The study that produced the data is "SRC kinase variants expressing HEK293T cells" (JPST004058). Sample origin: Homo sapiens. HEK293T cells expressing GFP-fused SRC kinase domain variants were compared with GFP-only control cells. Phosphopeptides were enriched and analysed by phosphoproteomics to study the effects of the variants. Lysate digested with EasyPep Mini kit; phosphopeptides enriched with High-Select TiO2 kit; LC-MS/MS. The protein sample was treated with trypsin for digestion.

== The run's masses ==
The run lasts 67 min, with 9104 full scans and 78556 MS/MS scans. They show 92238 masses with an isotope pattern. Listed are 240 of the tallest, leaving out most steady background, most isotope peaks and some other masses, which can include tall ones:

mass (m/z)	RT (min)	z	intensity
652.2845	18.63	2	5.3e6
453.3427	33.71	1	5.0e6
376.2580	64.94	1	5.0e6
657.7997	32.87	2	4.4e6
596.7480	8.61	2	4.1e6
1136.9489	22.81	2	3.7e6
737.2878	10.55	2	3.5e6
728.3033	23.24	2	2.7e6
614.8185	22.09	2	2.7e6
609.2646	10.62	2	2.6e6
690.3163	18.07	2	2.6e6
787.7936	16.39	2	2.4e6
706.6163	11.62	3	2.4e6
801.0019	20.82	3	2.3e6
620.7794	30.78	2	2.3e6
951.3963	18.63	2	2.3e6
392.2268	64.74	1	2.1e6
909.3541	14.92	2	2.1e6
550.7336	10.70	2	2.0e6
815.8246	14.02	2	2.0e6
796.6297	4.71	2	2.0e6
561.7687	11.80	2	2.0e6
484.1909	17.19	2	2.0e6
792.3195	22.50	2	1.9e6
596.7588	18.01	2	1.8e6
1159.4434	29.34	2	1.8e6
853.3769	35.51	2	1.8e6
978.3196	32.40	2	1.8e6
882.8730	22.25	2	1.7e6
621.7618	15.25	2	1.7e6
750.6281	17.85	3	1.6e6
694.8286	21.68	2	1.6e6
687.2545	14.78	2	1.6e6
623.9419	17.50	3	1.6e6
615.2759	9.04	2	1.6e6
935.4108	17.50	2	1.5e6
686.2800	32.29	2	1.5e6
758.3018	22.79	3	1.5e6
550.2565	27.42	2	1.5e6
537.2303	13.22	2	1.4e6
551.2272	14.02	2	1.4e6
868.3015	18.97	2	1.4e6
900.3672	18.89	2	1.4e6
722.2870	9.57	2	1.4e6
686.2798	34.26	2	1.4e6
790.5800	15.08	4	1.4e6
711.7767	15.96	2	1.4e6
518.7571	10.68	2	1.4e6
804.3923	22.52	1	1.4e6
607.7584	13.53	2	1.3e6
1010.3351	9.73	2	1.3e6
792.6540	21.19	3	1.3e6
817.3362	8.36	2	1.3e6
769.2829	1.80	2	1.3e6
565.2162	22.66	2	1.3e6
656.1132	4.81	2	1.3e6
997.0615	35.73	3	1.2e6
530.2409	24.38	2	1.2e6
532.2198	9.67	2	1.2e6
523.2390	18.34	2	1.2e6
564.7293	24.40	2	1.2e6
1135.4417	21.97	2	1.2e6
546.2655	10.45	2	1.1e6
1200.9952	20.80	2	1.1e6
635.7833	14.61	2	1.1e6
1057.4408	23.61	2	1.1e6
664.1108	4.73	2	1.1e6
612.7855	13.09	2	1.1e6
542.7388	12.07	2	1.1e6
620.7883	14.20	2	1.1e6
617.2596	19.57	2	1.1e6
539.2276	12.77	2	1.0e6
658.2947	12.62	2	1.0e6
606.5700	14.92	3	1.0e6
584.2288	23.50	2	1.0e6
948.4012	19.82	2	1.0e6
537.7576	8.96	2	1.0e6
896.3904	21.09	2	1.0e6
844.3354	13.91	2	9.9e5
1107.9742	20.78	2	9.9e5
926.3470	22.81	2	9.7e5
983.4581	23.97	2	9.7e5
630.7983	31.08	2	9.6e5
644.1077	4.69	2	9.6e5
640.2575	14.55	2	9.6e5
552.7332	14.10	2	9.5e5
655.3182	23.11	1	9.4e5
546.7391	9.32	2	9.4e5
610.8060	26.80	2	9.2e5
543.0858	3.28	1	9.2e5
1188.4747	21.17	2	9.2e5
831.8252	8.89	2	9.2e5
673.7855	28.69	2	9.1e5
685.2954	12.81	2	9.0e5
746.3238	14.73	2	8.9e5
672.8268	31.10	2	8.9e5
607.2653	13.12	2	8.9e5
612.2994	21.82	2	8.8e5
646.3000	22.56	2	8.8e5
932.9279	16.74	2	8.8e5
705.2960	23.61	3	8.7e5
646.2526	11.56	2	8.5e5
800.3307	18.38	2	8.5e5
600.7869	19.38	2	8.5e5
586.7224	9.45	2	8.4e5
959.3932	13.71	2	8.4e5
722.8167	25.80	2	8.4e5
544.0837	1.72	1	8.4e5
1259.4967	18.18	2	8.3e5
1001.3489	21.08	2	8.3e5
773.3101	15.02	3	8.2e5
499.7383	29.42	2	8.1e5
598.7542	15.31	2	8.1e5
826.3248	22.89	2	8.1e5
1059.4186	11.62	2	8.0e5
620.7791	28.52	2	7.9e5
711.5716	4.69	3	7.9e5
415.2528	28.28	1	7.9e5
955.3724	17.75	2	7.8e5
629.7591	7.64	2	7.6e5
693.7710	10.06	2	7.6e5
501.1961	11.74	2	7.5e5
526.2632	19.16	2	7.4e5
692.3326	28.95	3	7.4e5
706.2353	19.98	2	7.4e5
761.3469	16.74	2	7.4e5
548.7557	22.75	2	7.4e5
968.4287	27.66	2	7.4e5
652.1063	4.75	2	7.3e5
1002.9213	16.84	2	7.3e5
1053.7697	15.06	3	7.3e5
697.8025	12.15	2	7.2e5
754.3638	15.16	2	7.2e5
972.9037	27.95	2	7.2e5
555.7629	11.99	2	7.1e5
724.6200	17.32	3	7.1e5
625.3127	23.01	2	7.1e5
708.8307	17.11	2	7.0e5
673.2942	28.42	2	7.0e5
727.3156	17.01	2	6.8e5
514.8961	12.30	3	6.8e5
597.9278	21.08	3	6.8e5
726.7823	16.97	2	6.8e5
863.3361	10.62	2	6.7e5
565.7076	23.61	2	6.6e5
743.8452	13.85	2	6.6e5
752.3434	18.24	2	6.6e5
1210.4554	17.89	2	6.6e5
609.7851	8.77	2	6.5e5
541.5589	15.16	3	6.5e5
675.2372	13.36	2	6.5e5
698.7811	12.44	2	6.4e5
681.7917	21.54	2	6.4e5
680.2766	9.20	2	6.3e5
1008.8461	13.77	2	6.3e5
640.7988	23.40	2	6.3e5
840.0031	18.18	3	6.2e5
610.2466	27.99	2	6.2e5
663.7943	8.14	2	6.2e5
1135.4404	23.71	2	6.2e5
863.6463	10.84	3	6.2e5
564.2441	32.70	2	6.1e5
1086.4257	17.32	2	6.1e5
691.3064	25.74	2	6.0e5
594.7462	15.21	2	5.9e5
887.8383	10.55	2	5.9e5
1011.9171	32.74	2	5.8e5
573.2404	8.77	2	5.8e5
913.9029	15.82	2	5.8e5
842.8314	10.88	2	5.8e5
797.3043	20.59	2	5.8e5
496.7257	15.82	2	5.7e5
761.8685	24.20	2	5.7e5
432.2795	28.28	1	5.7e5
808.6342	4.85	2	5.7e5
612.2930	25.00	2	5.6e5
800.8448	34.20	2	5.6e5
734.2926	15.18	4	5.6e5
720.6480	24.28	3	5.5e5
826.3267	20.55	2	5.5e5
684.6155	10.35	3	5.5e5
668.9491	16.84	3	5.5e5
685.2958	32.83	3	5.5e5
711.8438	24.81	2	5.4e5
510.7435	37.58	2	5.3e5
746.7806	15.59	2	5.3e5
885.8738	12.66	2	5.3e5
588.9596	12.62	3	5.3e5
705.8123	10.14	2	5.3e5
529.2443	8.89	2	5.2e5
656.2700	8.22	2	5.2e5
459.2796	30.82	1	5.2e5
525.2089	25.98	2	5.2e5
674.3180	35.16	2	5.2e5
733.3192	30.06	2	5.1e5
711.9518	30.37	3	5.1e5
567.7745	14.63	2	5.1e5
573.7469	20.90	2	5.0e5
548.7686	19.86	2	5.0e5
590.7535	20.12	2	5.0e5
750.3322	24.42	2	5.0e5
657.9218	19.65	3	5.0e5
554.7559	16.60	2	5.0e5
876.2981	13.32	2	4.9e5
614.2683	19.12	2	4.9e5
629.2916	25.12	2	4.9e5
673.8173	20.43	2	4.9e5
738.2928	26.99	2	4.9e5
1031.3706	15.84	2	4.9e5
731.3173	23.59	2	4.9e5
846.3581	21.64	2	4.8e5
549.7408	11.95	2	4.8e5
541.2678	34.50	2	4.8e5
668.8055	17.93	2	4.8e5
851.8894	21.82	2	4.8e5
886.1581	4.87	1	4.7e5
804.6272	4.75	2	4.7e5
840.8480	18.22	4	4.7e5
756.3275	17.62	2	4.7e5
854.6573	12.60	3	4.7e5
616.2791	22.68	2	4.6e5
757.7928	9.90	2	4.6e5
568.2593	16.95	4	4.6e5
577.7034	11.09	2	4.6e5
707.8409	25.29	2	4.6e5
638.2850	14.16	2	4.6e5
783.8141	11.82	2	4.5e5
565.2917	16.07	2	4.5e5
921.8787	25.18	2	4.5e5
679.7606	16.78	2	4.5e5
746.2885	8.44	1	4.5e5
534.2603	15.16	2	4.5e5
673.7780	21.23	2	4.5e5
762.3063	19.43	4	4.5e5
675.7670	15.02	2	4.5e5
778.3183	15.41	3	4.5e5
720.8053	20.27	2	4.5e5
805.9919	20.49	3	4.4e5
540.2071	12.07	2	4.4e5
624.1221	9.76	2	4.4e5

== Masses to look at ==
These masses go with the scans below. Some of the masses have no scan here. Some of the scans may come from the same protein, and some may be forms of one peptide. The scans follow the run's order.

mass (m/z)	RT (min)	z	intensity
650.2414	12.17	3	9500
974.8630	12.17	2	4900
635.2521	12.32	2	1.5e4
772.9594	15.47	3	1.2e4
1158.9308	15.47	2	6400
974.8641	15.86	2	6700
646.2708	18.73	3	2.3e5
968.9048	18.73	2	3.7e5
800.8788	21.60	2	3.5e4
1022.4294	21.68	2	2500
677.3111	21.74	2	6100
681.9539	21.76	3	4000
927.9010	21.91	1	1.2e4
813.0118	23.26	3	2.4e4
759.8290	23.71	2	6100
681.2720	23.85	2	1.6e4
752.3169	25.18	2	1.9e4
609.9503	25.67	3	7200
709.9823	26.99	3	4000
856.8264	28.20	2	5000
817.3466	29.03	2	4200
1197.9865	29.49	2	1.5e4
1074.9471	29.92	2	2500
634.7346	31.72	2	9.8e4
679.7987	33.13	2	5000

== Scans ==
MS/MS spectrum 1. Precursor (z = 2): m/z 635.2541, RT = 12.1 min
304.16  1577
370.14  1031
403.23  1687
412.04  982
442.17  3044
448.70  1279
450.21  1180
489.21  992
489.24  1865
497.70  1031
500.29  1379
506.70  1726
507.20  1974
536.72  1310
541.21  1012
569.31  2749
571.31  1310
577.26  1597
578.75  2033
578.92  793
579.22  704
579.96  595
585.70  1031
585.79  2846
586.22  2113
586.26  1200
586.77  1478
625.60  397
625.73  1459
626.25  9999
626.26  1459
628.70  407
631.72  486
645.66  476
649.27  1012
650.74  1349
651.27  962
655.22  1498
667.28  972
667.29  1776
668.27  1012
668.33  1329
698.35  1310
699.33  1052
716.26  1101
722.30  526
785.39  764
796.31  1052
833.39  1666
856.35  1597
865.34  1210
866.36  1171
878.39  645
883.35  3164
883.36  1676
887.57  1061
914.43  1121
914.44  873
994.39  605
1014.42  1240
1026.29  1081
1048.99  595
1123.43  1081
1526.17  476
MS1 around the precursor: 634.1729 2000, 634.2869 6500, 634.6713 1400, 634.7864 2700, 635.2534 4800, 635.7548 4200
Peak labels: 304.16 y2; 403.23 y3; 500.29 y4; 667.28 y5; 883.35 y7; 442.17 y7²⁺; 506.70 y8²⁺; 569.31 y5-H3PO4; 649.27 y5-H2O; 698.35 y6-H3PO4; 785.39 y7-H3PO4; 865.34 y7-H2O; 914.43 y8-H3PO4; 994.39 y8-H2O; 497.70 y8-H2O²⁺; 1123.43 y9-H2O; 586.26 prec-H3PO4²⁺; 626.25 prec-H2O²⁺; 507.20 y8²⁺ isotope; 586.77 prec-H3PO4²⁺ isotope
Leading candidate: QEESES(ph)PVER
Confidence: 0.99
Lower-ranked matches: nothing close

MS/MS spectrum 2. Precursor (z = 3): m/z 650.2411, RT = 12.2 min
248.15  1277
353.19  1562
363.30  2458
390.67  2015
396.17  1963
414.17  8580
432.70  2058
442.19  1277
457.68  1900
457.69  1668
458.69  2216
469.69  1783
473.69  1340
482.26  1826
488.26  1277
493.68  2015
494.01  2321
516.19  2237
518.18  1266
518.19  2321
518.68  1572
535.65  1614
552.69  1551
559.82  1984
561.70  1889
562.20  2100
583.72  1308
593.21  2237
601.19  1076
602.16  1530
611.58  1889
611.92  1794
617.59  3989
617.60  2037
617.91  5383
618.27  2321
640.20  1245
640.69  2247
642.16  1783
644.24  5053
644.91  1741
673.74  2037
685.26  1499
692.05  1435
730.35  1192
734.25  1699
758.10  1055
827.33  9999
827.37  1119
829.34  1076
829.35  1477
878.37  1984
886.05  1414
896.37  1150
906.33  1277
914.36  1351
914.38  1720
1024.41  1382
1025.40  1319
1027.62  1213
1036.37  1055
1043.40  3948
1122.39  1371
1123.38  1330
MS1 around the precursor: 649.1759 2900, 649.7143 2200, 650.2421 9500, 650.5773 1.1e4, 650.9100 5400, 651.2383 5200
Peak labels: 827.33 y6; 414.17 y6²⁺; 914.36 y7; 457.69 y7²⁺; 1043.40 y8; 734.25 y11²⁺; 353.19 b3; 518.18 b8²⁺; 1122.39 b9; 561.70 b9²⁺; 1025.40 y8-H2O; 593.21 y9-H2O²⁺; 685.26 y11-H3PO4²⁺; 248.15 b2-H2O; 1024.41 b9-H3PO4; 552.69 b9-H2O²⁺; 617.59 prec-H3PO4³⁺; 644.24 prec-H2O³⁺; 518.68 b8²⁺ isotope; 617.91 prec-H3PO4³⁺ isotope
Leading candidate: HKSES(ph)PC(cam)ESPY(ph)PNEK
Confidence: 0.85
Lower-ranked matches: nothing close

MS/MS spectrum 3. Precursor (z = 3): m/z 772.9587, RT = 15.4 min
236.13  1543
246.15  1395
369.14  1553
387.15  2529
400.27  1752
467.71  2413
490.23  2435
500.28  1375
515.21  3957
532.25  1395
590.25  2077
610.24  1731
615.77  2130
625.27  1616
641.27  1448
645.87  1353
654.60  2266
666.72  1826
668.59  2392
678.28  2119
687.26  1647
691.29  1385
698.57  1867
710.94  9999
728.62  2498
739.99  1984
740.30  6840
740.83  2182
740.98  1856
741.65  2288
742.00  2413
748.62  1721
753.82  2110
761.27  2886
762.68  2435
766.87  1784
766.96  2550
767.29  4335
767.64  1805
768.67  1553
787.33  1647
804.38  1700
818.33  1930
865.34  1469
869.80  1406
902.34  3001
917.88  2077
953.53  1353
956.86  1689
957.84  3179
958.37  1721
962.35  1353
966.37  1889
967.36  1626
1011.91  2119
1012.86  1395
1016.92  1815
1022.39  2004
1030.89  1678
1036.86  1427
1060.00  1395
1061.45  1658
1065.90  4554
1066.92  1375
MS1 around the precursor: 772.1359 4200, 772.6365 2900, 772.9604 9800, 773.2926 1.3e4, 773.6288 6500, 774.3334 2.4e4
Peak labels: 246.15 y2; 490.23 y4; 804.38 y7; 753.82 y13²⁺; 818.33 y14²⁺; 687.26 y17³⁺; 1065.90 y18²⁺; 710.94 y18³⁺; 387.15 b4; 515.21 b5; 615.77 y11-H2O²⁺; 956.86 y16-H2O²⁺; 1016.92 y18-H3PO4²⁺; 369.14 b4-H2O; 869.80 b15-H2O²⁺; 865.34 b16-H3PO4²⁺; 740.30 prec-H3PO4³⁺; 766.96 prec-H2O³⁺; 767.29 prec-NH3³⁺
Leading candidate: GEAEQS(ph)EEEADEEDKAEDAR
Confidence: 0.90
Lower-ranked matches: nothing close

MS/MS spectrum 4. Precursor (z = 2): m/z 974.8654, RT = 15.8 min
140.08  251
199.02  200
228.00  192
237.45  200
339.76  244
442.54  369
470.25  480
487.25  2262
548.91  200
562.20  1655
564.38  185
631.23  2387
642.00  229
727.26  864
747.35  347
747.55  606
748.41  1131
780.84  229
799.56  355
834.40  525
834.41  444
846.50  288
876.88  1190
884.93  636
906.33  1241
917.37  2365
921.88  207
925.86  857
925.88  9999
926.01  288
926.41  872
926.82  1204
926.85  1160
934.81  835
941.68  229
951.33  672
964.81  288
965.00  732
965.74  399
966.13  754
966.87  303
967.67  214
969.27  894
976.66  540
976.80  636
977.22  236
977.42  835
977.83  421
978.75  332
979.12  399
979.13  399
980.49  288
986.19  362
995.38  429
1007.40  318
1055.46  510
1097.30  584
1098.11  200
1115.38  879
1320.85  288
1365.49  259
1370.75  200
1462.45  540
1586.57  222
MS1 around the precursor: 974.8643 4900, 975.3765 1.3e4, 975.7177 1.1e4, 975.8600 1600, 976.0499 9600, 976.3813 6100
Peak labels: 487.25 y4; 747.35 y6; 834.40 y7; 906.33 y14²⁺; 562.20 b4; 1462.45 b11; 631.23 b5-H3PO4; 969.27 b7-NH3; 1097.30 b8-H2O; 925.88 prec-H3PO4²⁺
Leading candidate: HKS(ph)ES(ph)PC(cam)ESPYPNEK
Confidence: 0.85
Lower-ranked matches: nothing close

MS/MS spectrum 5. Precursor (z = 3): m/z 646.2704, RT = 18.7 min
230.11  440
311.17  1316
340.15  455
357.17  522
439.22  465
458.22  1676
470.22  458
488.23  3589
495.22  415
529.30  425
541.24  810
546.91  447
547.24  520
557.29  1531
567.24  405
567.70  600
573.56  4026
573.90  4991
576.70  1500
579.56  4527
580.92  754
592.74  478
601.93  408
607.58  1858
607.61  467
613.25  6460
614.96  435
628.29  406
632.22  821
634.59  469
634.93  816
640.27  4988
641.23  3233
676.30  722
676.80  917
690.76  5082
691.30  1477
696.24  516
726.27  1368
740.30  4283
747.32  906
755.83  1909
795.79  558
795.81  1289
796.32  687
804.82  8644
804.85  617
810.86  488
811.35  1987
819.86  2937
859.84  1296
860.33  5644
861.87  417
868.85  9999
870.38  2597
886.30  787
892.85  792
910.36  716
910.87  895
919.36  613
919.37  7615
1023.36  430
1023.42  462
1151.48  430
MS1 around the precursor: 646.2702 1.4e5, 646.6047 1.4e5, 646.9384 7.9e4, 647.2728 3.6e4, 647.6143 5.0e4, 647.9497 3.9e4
Peak labels: 488.23 y4; 726.27 y6; 886.30 y7; 1023.36 y8; 576.70 y9²⁺; 641.23 y10²⁺; 690.76 y11²⁺; 740.30 y12²⁺; 804.82 y13²⁺; 868.85 y14²⁺; 579.56 y14³⁺; 919.37 y15²⁺; 613.25 y15³⁺; 458.22 b4; 557.29 b5; 470.22 y4-H2O; 628.29 y6-H3PO4; 567.70 y9-H2O²⁺; 632.22 y10-H2O²⁺; 691.30 y12-H3PO4²⁺; 755.83 y13-H3PO4²⁺; 795.81 y13-H2O²⁺; 819.86 y14-H3PO4²⁺; 859.84 y14-H2O²⁺; 860.33 y14-NH3²⁺; 870.38 y15-H3PO4²⁺; 910.36 y15-H2O²⁺; 311.17 b3-H2O; 676.30 b12-H3PO4²⁺; 529.30 a5; 640.27 prec-H2O³⁺; 230.11 internal TQ; 357.17 internal QEV; 495.22 internal VEEH; 676.80 b12-H3PO4²⁺ isotope; 910.87 y15-H2O²⁺ isotope
Leading candidate: VTQEVVEEHC(cam)AS(ph)PEDK
Confidence: 0.99
Lower-ranked matches: nothing close

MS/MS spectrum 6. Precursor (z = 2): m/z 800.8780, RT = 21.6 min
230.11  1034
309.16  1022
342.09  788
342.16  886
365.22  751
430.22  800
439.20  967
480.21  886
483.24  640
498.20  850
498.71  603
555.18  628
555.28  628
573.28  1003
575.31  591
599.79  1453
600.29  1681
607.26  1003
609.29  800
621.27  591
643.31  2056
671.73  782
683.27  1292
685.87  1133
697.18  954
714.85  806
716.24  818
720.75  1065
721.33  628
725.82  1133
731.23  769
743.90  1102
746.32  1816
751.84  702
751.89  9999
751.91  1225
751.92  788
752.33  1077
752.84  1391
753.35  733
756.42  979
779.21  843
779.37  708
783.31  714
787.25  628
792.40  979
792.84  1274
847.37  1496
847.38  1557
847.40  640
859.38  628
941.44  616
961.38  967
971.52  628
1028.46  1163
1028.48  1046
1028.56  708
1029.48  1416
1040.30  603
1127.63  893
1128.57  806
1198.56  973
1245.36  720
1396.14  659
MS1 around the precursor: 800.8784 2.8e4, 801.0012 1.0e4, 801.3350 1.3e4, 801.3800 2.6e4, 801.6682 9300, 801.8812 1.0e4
Peak labels: 498.20 y4; 941.44 y8; 1028.46 y9; 1198.56 y11; 599.79 y11²⁺; 643.31 y12²⁺; 756.42 y7-H3PO4; 555.28 b6-H2O; 751.89 prec-H3PO4²⁺; 600.29 y11²⁺ isotope
Leading candidate: DSISAVSSEKVS(ph)PSK
Confidence: 0.60
Lower-ranked matches: DSISAVSSEKVSPS(ph)K (confidence 0.25)
The fragments leave the site open.

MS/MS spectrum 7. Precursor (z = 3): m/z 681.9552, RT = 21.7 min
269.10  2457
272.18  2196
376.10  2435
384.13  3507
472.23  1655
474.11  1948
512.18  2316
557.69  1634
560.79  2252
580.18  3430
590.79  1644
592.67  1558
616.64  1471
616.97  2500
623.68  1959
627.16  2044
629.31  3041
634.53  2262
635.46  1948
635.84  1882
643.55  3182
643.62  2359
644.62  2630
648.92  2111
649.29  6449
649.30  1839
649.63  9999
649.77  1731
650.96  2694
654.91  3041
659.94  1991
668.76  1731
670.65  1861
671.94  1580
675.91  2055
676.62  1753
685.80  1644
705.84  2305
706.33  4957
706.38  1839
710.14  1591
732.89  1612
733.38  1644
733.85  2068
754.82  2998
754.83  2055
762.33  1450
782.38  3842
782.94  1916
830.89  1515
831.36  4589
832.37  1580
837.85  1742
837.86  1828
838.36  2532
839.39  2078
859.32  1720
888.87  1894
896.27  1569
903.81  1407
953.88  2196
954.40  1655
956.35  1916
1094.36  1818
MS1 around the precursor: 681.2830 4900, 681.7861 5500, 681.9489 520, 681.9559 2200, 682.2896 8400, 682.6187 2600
Peak labels: 859.32 y6; 649.77 y10²⁺; 953.88 y16²⁺; 269.10 b2; 384.13 b3; 754.82 b13²⁺; 956.35 y7-H2O; 839.39 y15-H3PO4²⁺; 705.84 b13-H3PO4²⁺; 837.86 b15-H3PO4²⁺; 649.29 prec-H3PO4³⁺; 649.63 prec-H3PO4³⁺ isotope; 838.36 b15-H3PO4²⁺ isotope
Leading candidate: HMDPPPAPVQDRS(ph)PS(ph)PR
Confidence: 0.90
Lower-ranked matches: nothing close

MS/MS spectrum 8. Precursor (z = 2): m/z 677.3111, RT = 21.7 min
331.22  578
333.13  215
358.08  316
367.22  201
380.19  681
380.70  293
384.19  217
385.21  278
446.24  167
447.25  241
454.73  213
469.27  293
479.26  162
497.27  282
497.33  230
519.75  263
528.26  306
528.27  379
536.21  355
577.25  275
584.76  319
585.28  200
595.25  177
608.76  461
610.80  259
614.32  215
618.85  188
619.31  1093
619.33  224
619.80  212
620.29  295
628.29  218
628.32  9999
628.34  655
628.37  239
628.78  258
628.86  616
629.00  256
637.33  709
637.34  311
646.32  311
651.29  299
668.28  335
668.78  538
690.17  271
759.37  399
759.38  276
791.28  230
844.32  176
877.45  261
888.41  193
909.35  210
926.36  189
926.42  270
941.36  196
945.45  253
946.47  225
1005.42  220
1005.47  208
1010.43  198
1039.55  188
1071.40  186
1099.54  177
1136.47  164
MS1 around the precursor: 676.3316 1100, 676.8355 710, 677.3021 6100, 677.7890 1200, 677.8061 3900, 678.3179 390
Peak labels: 331.22 y2; 446.24 y3; 759.37 y6; 380.19 y6²⁺; 926.36 y7; 577.25 y10²⁺; 595.25 b6; 909.35 y7-NH3; 1136.47 y10-NH3; 528.27 y10-H3PO4²⁺; 497.27 b6-H3PO4; 628.32 prec-H3PO4²⁺
Leading candidate: SLGGIS(ph)PSEDRR
Confidence: 0.90
Lower-ranked matches: nothing close

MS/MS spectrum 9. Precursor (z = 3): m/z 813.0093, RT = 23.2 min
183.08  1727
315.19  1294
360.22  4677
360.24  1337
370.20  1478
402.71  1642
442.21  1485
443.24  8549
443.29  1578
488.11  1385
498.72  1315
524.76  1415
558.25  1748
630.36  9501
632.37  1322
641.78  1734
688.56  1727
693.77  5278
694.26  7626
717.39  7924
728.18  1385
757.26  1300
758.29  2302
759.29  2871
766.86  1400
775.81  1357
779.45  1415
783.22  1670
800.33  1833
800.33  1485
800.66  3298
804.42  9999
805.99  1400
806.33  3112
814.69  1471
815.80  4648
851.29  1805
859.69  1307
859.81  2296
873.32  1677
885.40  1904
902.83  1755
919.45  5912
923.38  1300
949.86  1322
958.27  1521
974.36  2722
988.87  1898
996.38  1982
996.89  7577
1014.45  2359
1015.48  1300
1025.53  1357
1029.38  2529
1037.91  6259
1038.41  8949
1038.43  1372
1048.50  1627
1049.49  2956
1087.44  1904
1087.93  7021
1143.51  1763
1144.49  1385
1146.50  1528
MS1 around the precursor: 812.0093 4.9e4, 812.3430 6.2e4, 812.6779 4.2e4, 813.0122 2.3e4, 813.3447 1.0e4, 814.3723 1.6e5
Peak labels: -
Leading candidate: none found

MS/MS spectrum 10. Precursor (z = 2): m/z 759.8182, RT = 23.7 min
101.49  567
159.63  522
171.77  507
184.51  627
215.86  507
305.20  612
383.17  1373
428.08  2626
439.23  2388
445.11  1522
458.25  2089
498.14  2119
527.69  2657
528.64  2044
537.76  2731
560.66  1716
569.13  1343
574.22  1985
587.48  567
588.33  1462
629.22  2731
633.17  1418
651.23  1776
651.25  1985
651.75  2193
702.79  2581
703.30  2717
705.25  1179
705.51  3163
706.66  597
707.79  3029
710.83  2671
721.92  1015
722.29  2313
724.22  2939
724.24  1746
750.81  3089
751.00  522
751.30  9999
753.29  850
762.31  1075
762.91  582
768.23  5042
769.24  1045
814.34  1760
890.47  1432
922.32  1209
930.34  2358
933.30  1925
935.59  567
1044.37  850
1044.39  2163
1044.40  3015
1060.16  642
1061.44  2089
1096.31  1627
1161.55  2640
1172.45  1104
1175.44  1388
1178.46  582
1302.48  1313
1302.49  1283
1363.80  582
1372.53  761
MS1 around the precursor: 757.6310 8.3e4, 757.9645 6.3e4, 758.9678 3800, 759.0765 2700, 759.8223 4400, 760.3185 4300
Peak labels: 588.33 y5; 537.76 y9²⁺; 1161.55 y10; 702.79 y11²⁺; 445.11 b3; 768.23 b6; 1044.39 b8; 1172.45 b9; 651.25 b10²⁺; 1372.53 b11; 428.08 b3-NH3; 498.14 b4-H2O; 710.83 prec-H3PO4²⁺; 750.81 prec-H2O²⁺; 751.30 prec-NH3²⁺
Leading candidate: NY(ph)SADHYLQEAK
Confidence: 0.99
Lower-ranked matches: nothing close

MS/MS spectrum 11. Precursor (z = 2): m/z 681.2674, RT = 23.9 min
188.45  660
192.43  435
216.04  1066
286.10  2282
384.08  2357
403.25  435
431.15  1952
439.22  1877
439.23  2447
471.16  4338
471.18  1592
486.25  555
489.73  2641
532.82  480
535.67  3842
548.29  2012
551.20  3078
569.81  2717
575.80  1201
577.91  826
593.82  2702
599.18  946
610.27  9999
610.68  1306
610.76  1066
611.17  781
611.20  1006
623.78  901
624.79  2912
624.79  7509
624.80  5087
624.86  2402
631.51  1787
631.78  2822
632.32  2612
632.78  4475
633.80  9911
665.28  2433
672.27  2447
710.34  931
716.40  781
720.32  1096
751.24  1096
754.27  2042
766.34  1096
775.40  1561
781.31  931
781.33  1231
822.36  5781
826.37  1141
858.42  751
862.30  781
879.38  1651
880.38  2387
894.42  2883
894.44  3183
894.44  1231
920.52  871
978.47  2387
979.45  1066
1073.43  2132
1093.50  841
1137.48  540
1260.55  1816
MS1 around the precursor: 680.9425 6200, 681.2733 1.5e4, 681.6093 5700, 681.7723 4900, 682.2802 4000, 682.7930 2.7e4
Peak labels: 439.22 y3; 822.36 y6; 879.38 y7; 978.47 y8; 489.73 y8²⁺; 1093.50 y9; 384.08 b3; 286.10 b3-H3PO4; 672.27 prec-H2O²⁺
Leading candidate: TS(ph)DVGGYYYEK
Confidence: 0.55
Lower-ranked matches: T(ph)SDVGGYYYEK (confidence 0.40)
The fragments leave the site open.

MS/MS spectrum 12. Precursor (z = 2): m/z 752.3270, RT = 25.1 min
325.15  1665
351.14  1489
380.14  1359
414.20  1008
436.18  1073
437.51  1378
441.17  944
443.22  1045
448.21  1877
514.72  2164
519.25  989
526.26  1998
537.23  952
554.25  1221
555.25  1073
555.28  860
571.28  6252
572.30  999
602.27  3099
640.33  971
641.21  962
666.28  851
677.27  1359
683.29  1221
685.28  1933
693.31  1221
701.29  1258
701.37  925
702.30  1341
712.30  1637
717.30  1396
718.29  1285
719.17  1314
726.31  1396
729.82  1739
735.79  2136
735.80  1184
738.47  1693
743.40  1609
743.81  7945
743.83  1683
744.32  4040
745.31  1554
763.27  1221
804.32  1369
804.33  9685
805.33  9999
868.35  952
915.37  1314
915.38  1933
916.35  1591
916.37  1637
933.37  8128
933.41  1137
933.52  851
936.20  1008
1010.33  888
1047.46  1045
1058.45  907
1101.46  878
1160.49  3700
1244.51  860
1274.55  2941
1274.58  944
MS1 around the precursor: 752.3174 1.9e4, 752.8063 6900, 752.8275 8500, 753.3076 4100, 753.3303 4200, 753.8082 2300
Peak labels: 602.27 y4; 717.30 y5; 804.33 y6; 933.37 y7; 1160.49 y9; 1274.55 y10; 571.28 b5; 915.37 y7-H2O; 916.35 y7-NH3; 514.72 y8-H2O²⁺; 441.17 b4-NH3; 554.25 b5-NH3; 683.29 b6-NH3; 743.81 prec-NH3²⁺
Leading candidate: TQNNLESDY(ph)LAR
Confidence: 0.99
Lower-ranked matches: nothing close

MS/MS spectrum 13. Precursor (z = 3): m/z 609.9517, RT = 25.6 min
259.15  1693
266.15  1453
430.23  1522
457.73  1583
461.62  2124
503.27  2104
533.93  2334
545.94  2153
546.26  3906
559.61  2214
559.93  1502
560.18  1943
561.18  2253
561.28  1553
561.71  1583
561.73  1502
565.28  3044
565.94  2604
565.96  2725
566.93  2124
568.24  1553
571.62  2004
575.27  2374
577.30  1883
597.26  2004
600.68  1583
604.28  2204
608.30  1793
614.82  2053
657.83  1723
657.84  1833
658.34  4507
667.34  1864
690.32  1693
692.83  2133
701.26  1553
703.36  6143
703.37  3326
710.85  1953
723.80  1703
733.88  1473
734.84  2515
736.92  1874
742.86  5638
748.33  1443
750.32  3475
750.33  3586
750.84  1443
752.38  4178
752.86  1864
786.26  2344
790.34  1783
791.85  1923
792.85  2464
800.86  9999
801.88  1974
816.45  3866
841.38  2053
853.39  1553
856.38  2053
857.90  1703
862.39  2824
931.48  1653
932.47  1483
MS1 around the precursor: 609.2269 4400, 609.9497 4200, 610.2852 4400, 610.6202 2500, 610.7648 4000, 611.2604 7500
Peak labels: 703.36 y6; 816.45 y7; 931.48 y8; 750.33 y13²⁺; 800.86 y14²⁺; 841.38 b15²⁺; 457.73 y8-NH3²⁺; 657.83 y12-H3PO4²⁺; 791.85 y14-H2O²⁺; 577.30 prec-H3PO4³⁺; 604.28 prec-NH3³⁺
Leading candidate: NLTSSS(ph)LNDISDKPEK
Confidence: 0.50
Lower-ranked matches: NLTSS(ph)SLNDISDKPEK (confidence 0.35)
The fragments leave the site open.

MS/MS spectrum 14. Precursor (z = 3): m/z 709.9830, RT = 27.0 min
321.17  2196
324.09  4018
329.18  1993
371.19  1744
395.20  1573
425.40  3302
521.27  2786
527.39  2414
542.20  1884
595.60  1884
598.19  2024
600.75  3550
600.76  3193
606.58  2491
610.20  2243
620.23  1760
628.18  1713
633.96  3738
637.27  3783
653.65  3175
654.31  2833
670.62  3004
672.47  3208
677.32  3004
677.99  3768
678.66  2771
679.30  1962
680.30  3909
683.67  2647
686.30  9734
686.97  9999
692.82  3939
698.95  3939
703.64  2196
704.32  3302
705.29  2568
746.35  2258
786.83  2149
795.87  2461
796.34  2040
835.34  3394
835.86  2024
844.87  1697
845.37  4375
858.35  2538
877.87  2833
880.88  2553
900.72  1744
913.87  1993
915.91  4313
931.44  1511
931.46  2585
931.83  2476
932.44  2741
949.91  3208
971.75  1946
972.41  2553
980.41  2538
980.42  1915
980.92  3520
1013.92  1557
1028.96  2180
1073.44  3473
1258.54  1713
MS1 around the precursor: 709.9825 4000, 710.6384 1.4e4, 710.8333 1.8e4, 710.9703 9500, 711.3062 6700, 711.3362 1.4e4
Peak labels: 321.17 y3; 1073.44 y9; 1258.54 y11; 844.87 y15²⁺; 915.91 y17²⁺; 980.42 y18²⁺; 1028.96 y19²⁺; 686.30 y19³⁺; 746.35 y14-H3PO4²⁺; 786.83 y14-NH3²⁺; 795.87 y15-H3PO4²⁺; 835.86 y15-H2O²⁺; 931.44 y18-H3PO4²⁺; 521.27 b6-H2O; 677.32 prec-H3PO4³⁺; 704.32 prec-NH3³⁺; 371.19 internal EAAV; 980.92 y18²⁺ isotope
Leading candidate: APEAAVSEDGKS(ph)DDELLSSK
Confidence: 0.65
Lower-ranked matches: APEAAVSEDGKSDDELLS(ph)SK (confidence 0.15); APEAAVSEDGKSDDELLSS(ph)K (confidence 0.05)
The fragments leave the site open.

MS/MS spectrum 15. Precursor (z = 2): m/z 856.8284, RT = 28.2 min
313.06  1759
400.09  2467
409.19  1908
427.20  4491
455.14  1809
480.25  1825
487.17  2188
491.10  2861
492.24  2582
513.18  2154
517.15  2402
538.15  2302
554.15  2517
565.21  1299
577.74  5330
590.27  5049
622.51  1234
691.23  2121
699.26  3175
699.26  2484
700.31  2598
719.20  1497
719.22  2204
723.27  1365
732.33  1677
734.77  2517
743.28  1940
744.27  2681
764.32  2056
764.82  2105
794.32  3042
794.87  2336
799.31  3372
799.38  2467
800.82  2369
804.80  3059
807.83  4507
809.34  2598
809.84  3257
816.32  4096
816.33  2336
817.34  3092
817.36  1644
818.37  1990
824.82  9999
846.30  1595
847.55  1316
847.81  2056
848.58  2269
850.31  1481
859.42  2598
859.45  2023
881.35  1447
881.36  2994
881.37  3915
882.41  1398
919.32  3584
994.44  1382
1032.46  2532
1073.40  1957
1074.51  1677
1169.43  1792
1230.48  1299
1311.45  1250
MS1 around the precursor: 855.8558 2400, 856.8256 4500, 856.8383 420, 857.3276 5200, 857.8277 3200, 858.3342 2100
Peak labels: 427.20 y3; 590.27 y4; 794.32 y6; 881.36 y7; 994.44 y8; 577.74 y9²⁺; 699.26 y10²⁺; 799.31 y12²⁺; 719.20 b5; 919.32 b7; 409.19 y3-H2O; 817.36 y7-CH4SO; 807.83 prec-H3PO4²⁺; 824.82 prec-CH4SO²⁺; 847.81 prec-H2O²⁺; 491.10 internal SY(ph)C(cam); 517.15 internal Y(ph)C(cam)L
Leading candidate: DLSY(ph)C(cam)LSGM(ox)YDHR
Confidence: 0.65
Lower-ranked matches: DLS(ph)YC(cam)LSGM(ox)YDHR (confidence 0.35)
The fragments leave the site open.

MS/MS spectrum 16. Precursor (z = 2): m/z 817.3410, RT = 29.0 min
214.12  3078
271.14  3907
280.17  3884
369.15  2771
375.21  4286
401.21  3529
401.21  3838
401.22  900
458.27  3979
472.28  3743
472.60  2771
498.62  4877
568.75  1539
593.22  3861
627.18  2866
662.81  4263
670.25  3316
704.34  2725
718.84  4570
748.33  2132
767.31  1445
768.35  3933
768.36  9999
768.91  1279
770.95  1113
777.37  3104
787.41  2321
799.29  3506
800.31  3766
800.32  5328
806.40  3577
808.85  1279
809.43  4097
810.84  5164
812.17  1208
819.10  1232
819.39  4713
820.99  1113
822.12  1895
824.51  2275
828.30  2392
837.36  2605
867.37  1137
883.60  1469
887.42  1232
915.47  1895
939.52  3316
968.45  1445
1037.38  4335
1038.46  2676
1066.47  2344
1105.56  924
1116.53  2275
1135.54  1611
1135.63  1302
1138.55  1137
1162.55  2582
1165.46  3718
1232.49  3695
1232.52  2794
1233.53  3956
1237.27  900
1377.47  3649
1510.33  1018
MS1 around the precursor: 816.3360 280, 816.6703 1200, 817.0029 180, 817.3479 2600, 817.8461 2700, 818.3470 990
Peak labels: 401.21 y3; 828.30 y6; 1232.52 y10; 214.12 b2; 271.14 b3; 806.40 b8; 1066.47 b10; 867.37 y7-H3PO4; 768.36 prec-H3PO4²⁺; 808.85 prec-NH3²⁺; 1233.53 y10 isotope
Leading candidate: NVGMPVAHMES(ph)PER
Confidence: 0.90
Lower-ranked matches: nothing close

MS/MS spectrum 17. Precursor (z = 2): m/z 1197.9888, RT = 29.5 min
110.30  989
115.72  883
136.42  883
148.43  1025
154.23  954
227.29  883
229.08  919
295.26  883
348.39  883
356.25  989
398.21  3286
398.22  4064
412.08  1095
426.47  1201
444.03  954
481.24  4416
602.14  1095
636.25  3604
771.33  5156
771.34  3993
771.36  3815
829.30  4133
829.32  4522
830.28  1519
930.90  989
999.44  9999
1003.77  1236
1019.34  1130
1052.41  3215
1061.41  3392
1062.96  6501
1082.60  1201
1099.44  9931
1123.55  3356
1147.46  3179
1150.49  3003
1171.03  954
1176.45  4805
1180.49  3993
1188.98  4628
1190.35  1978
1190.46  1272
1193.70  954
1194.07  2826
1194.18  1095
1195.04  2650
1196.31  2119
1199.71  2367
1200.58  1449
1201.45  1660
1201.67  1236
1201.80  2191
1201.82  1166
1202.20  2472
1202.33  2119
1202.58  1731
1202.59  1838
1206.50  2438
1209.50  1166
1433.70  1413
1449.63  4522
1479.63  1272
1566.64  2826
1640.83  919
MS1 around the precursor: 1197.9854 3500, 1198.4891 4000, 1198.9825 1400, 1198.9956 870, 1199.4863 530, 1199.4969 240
Peak labels: 771.33 y6; 999.44 y8; 1479.63 y12; 1566.64 y13; 1147.46 y19²⁺; 829.32 b7; 1061.41 b9-H2O; 1190.46 b10-H2O; 1188.98 prec-H2O²⁺
Leading candidate: TPQASTY(ph)SYETSDLC(cam)YTAEK
Confidence: 0.75
Lower-ranked matches: T(ph)PQASTYSYETSDLC(cam)YTAEK (confidence 0.10)
The fragments leave the site open.

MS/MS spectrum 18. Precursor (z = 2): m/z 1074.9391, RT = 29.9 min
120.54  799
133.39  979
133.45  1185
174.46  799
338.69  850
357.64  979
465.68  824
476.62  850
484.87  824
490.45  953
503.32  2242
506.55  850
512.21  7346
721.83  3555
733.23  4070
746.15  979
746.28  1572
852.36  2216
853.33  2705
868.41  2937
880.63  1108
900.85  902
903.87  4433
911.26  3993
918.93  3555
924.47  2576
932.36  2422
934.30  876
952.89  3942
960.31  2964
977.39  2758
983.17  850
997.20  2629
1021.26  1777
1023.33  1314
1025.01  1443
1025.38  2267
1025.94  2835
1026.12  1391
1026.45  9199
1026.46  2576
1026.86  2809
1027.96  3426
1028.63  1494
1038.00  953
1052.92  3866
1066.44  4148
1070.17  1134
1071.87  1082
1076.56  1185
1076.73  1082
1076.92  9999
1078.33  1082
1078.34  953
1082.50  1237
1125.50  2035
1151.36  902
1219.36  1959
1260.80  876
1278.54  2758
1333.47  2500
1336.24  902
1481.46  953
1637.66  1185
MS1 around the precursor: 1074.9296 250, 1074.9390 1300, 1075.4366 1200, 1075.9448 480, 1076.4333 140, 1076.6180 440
Peak labels: 1637.66 y13; 512.21 b4; 853.33 b7; 1025.38 b9; 1278.54 y10-H2O; 952.89 b16-H3PO4²⁺; 1025.94 prec-H3PO4²⁺; 1066.44 prec-NH3²⁺
Leading candidate: T(ph)TKTPEDGDYSY(ph)EIIEK
Confidence: 0.20
Lower-ranked matches: TTKT(ph)PEDGDYSY(ph)EIIEK (confidence 0.20); T(ph)TKTPEDGDY(ph)SYEIIEK (confidence 0.15); T(ph)TKTPEDGDYS(ph)YEIIEK (confidence 0.10)
The fragments leave the site open.

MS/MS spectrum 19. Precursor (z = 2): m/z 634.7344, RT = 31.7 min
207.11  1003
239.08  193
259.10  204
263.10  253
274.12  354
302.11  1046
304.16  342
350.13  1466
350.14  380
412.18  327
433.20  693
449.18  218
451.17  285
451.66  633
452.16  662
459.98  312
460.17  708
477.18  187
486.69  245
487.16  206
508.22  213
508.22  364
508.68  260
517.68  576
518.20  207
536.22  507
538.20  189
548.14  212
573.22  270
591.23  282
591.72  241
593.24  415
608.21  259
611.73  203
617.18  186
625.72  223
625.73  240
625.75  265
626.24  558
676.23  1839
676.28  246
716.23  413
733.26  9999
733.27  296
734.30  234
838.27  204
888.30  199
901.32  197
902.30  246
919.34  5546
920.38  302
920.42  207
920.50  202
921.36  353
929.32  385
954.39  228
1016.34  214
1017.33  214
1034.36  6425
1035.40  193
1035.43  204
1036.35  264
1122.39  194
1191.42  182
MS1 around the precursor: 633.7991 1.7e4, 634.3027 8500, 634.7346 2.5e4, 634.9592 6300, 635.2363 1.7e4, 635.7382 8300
Peak labels: 304.16 y2; 433.20 y3; 676.23 y4; 733.26 y5; 919.34 y6; 460.17 y6²⁺; 1034.36 y7; 517.68 y7²⁺; 591.23 y8²⁺; 350.13 b3; 536.22 b4; 593.24 b5; 716.23 y5-NH3; 901.32 y6-H2O; 902.30 y6-NH3; 451.17 y6-H2O²⁺; 451.66 y6-NH3²⁺; 1016.34 y7-H2O; 1017.33 y7-NH3; 508.68 y7-H2O²⁺; 518.20 b4-H2O; 207.11 a2; 508.22 a4; 625.73 prec-H2O²⁺; 452.16 y6-NH3²⁺ isotope
Leading candidate: SFDWGY(ph)EER
Confidence: 0.99
Lower-ranked matches: nothing close

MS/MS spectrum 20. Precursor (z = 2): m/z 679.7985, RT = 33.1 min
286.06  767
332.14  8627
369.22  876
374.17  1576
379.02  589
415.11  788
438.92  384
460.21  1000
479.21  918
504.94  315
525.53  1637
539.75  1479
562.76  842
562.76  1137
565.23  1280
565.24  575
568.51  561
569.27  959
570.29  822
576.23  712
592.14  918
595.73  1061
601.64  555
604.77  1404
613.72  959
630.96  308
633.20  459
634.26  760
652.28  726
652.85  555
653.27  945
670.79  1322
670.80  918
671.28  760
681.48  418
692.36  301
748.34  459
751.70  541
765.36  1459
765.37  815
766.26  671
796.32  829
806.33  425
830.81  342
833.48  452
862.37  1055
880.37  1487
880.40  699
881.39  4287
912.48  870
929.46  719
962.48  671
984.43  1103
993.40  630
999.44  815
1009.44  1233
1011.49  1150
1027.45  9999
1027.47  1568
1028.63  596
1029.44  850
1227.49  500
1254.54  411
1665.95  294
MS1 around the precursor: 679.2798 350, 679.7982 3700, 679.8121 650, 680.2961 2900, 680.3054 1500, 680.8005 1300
Peak labels: 332.14 y3; 479.21 y4; 565.24 b5; 652.28 b6; 765.36 b7; 880.37 b8; 1027.45 b9; 562.76 b10²⁺; 576.23 y5-H2O; 634.26 b6-H2O; 748.34 b7-NH3; 374.17 b7-H2O²⁺; 862.37 b8-H2O; 929.46 b9-H3PO4; 1009.44 b9-H2O; 670.79 prec-H2O²⁺; 671.28 prec-NH3²⁺
Leading candidate: KTS(ph)PASLDFPES
Confidence: 0.90
Lower-ranked matches: KT(ph)SPASLDFPES (confidence 0.05)
The fragments leave the site open.

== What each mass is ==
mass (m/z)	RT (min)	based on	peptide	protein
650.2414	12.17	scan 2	HKSES(ph)PC(cam)ESPY(ph)PNEK	THOC2
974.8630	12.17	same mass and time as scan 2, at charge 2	HKSES(ph)PC(cam)ESPY(ph)PNEK	THOC2
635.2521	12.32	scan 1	QEESES(ph)PVER	SRPK1
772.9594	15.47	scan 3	GEAEQS(ph)EEEADEEDKAEDAR	MAP1B
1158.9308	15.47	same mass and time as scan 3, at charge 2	GEAEQS(ph)EEEADEEDKAEDAR	MAP1B
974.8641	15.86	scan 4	HKS(ph)ES(ph)PC(cam)ESPYPNEK	THOC2
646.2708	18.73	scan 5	VTQEVVEEHC(cam)AS(ph)PEDK	MAP1B
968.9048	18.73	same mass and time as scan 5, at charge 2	VTQEVVEEHC(cam)AS(ph)PEDK	MAP1B
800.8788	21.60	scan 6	DSISAVSSEKVS(ph)PSK (site uncertain)	MAP1B
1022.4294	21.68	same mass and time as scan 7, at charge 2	HMDPPPAPVQDRS(ph)PS(ph)PR	MAP1B
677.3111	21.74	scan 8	SLGGIS(ph)PSEDRR	MYO9A
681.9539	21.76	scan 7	HMDPPPAPVQDRS(ph)PS(ph)PR	MAP1B
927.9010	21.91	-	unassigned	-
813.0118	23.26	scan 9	unassigned	-
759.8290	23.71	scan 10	NY(ph)SADHYLQEAK	AFF4
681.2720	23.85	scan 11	TS(ph)DVGGYYYEK (site uncertain)	MAP1B
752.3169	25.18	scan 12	TQNNLESDY(ph)LAR	Uncharacterized protein FLJ45252 (Q6ZSR9)
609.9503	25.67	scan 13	NLTSSS(ph)LNDISDKPEK (site uncertain)	SLC4A4
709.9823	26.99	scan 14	APEAAVSEDGKS(ph)DDELLSSK (site uncertain)	NAV1
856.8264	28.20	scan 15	DLSY(ph)C(cam)LSGM(ox)YDHR (site uncertain)	HNRNPF
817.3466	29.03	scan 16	NVGMPVAHMES(ph)PER	ANKRD26
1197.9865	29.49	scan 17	TPQASTY(ph)SYETSDLC(cam)YTAEK (site uncertain)	MAP1B
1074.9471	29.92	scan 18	T(ph)TKTPEDGDYSY(ph)EIIEK (only a guess)	MAP1B, if the peptide is right
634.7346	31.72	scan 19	SFDWGY(ph)EER	NELFE
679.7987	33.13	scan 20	KTS(ph)PASLDFPES (site uncertain)	CHAMP1

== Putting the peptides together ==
- Scans 3, 5, 6, 7, 11 and 17: 6 peptides of Microtubule-associated protein 1B (MAP1B, P46821). These scans cover residues 1011-1030, 1241-1255, 1301-1316, 1898-1908, 2051-2070 and 2197-2213 of its 2468 residues. Scan 18 may belong here too.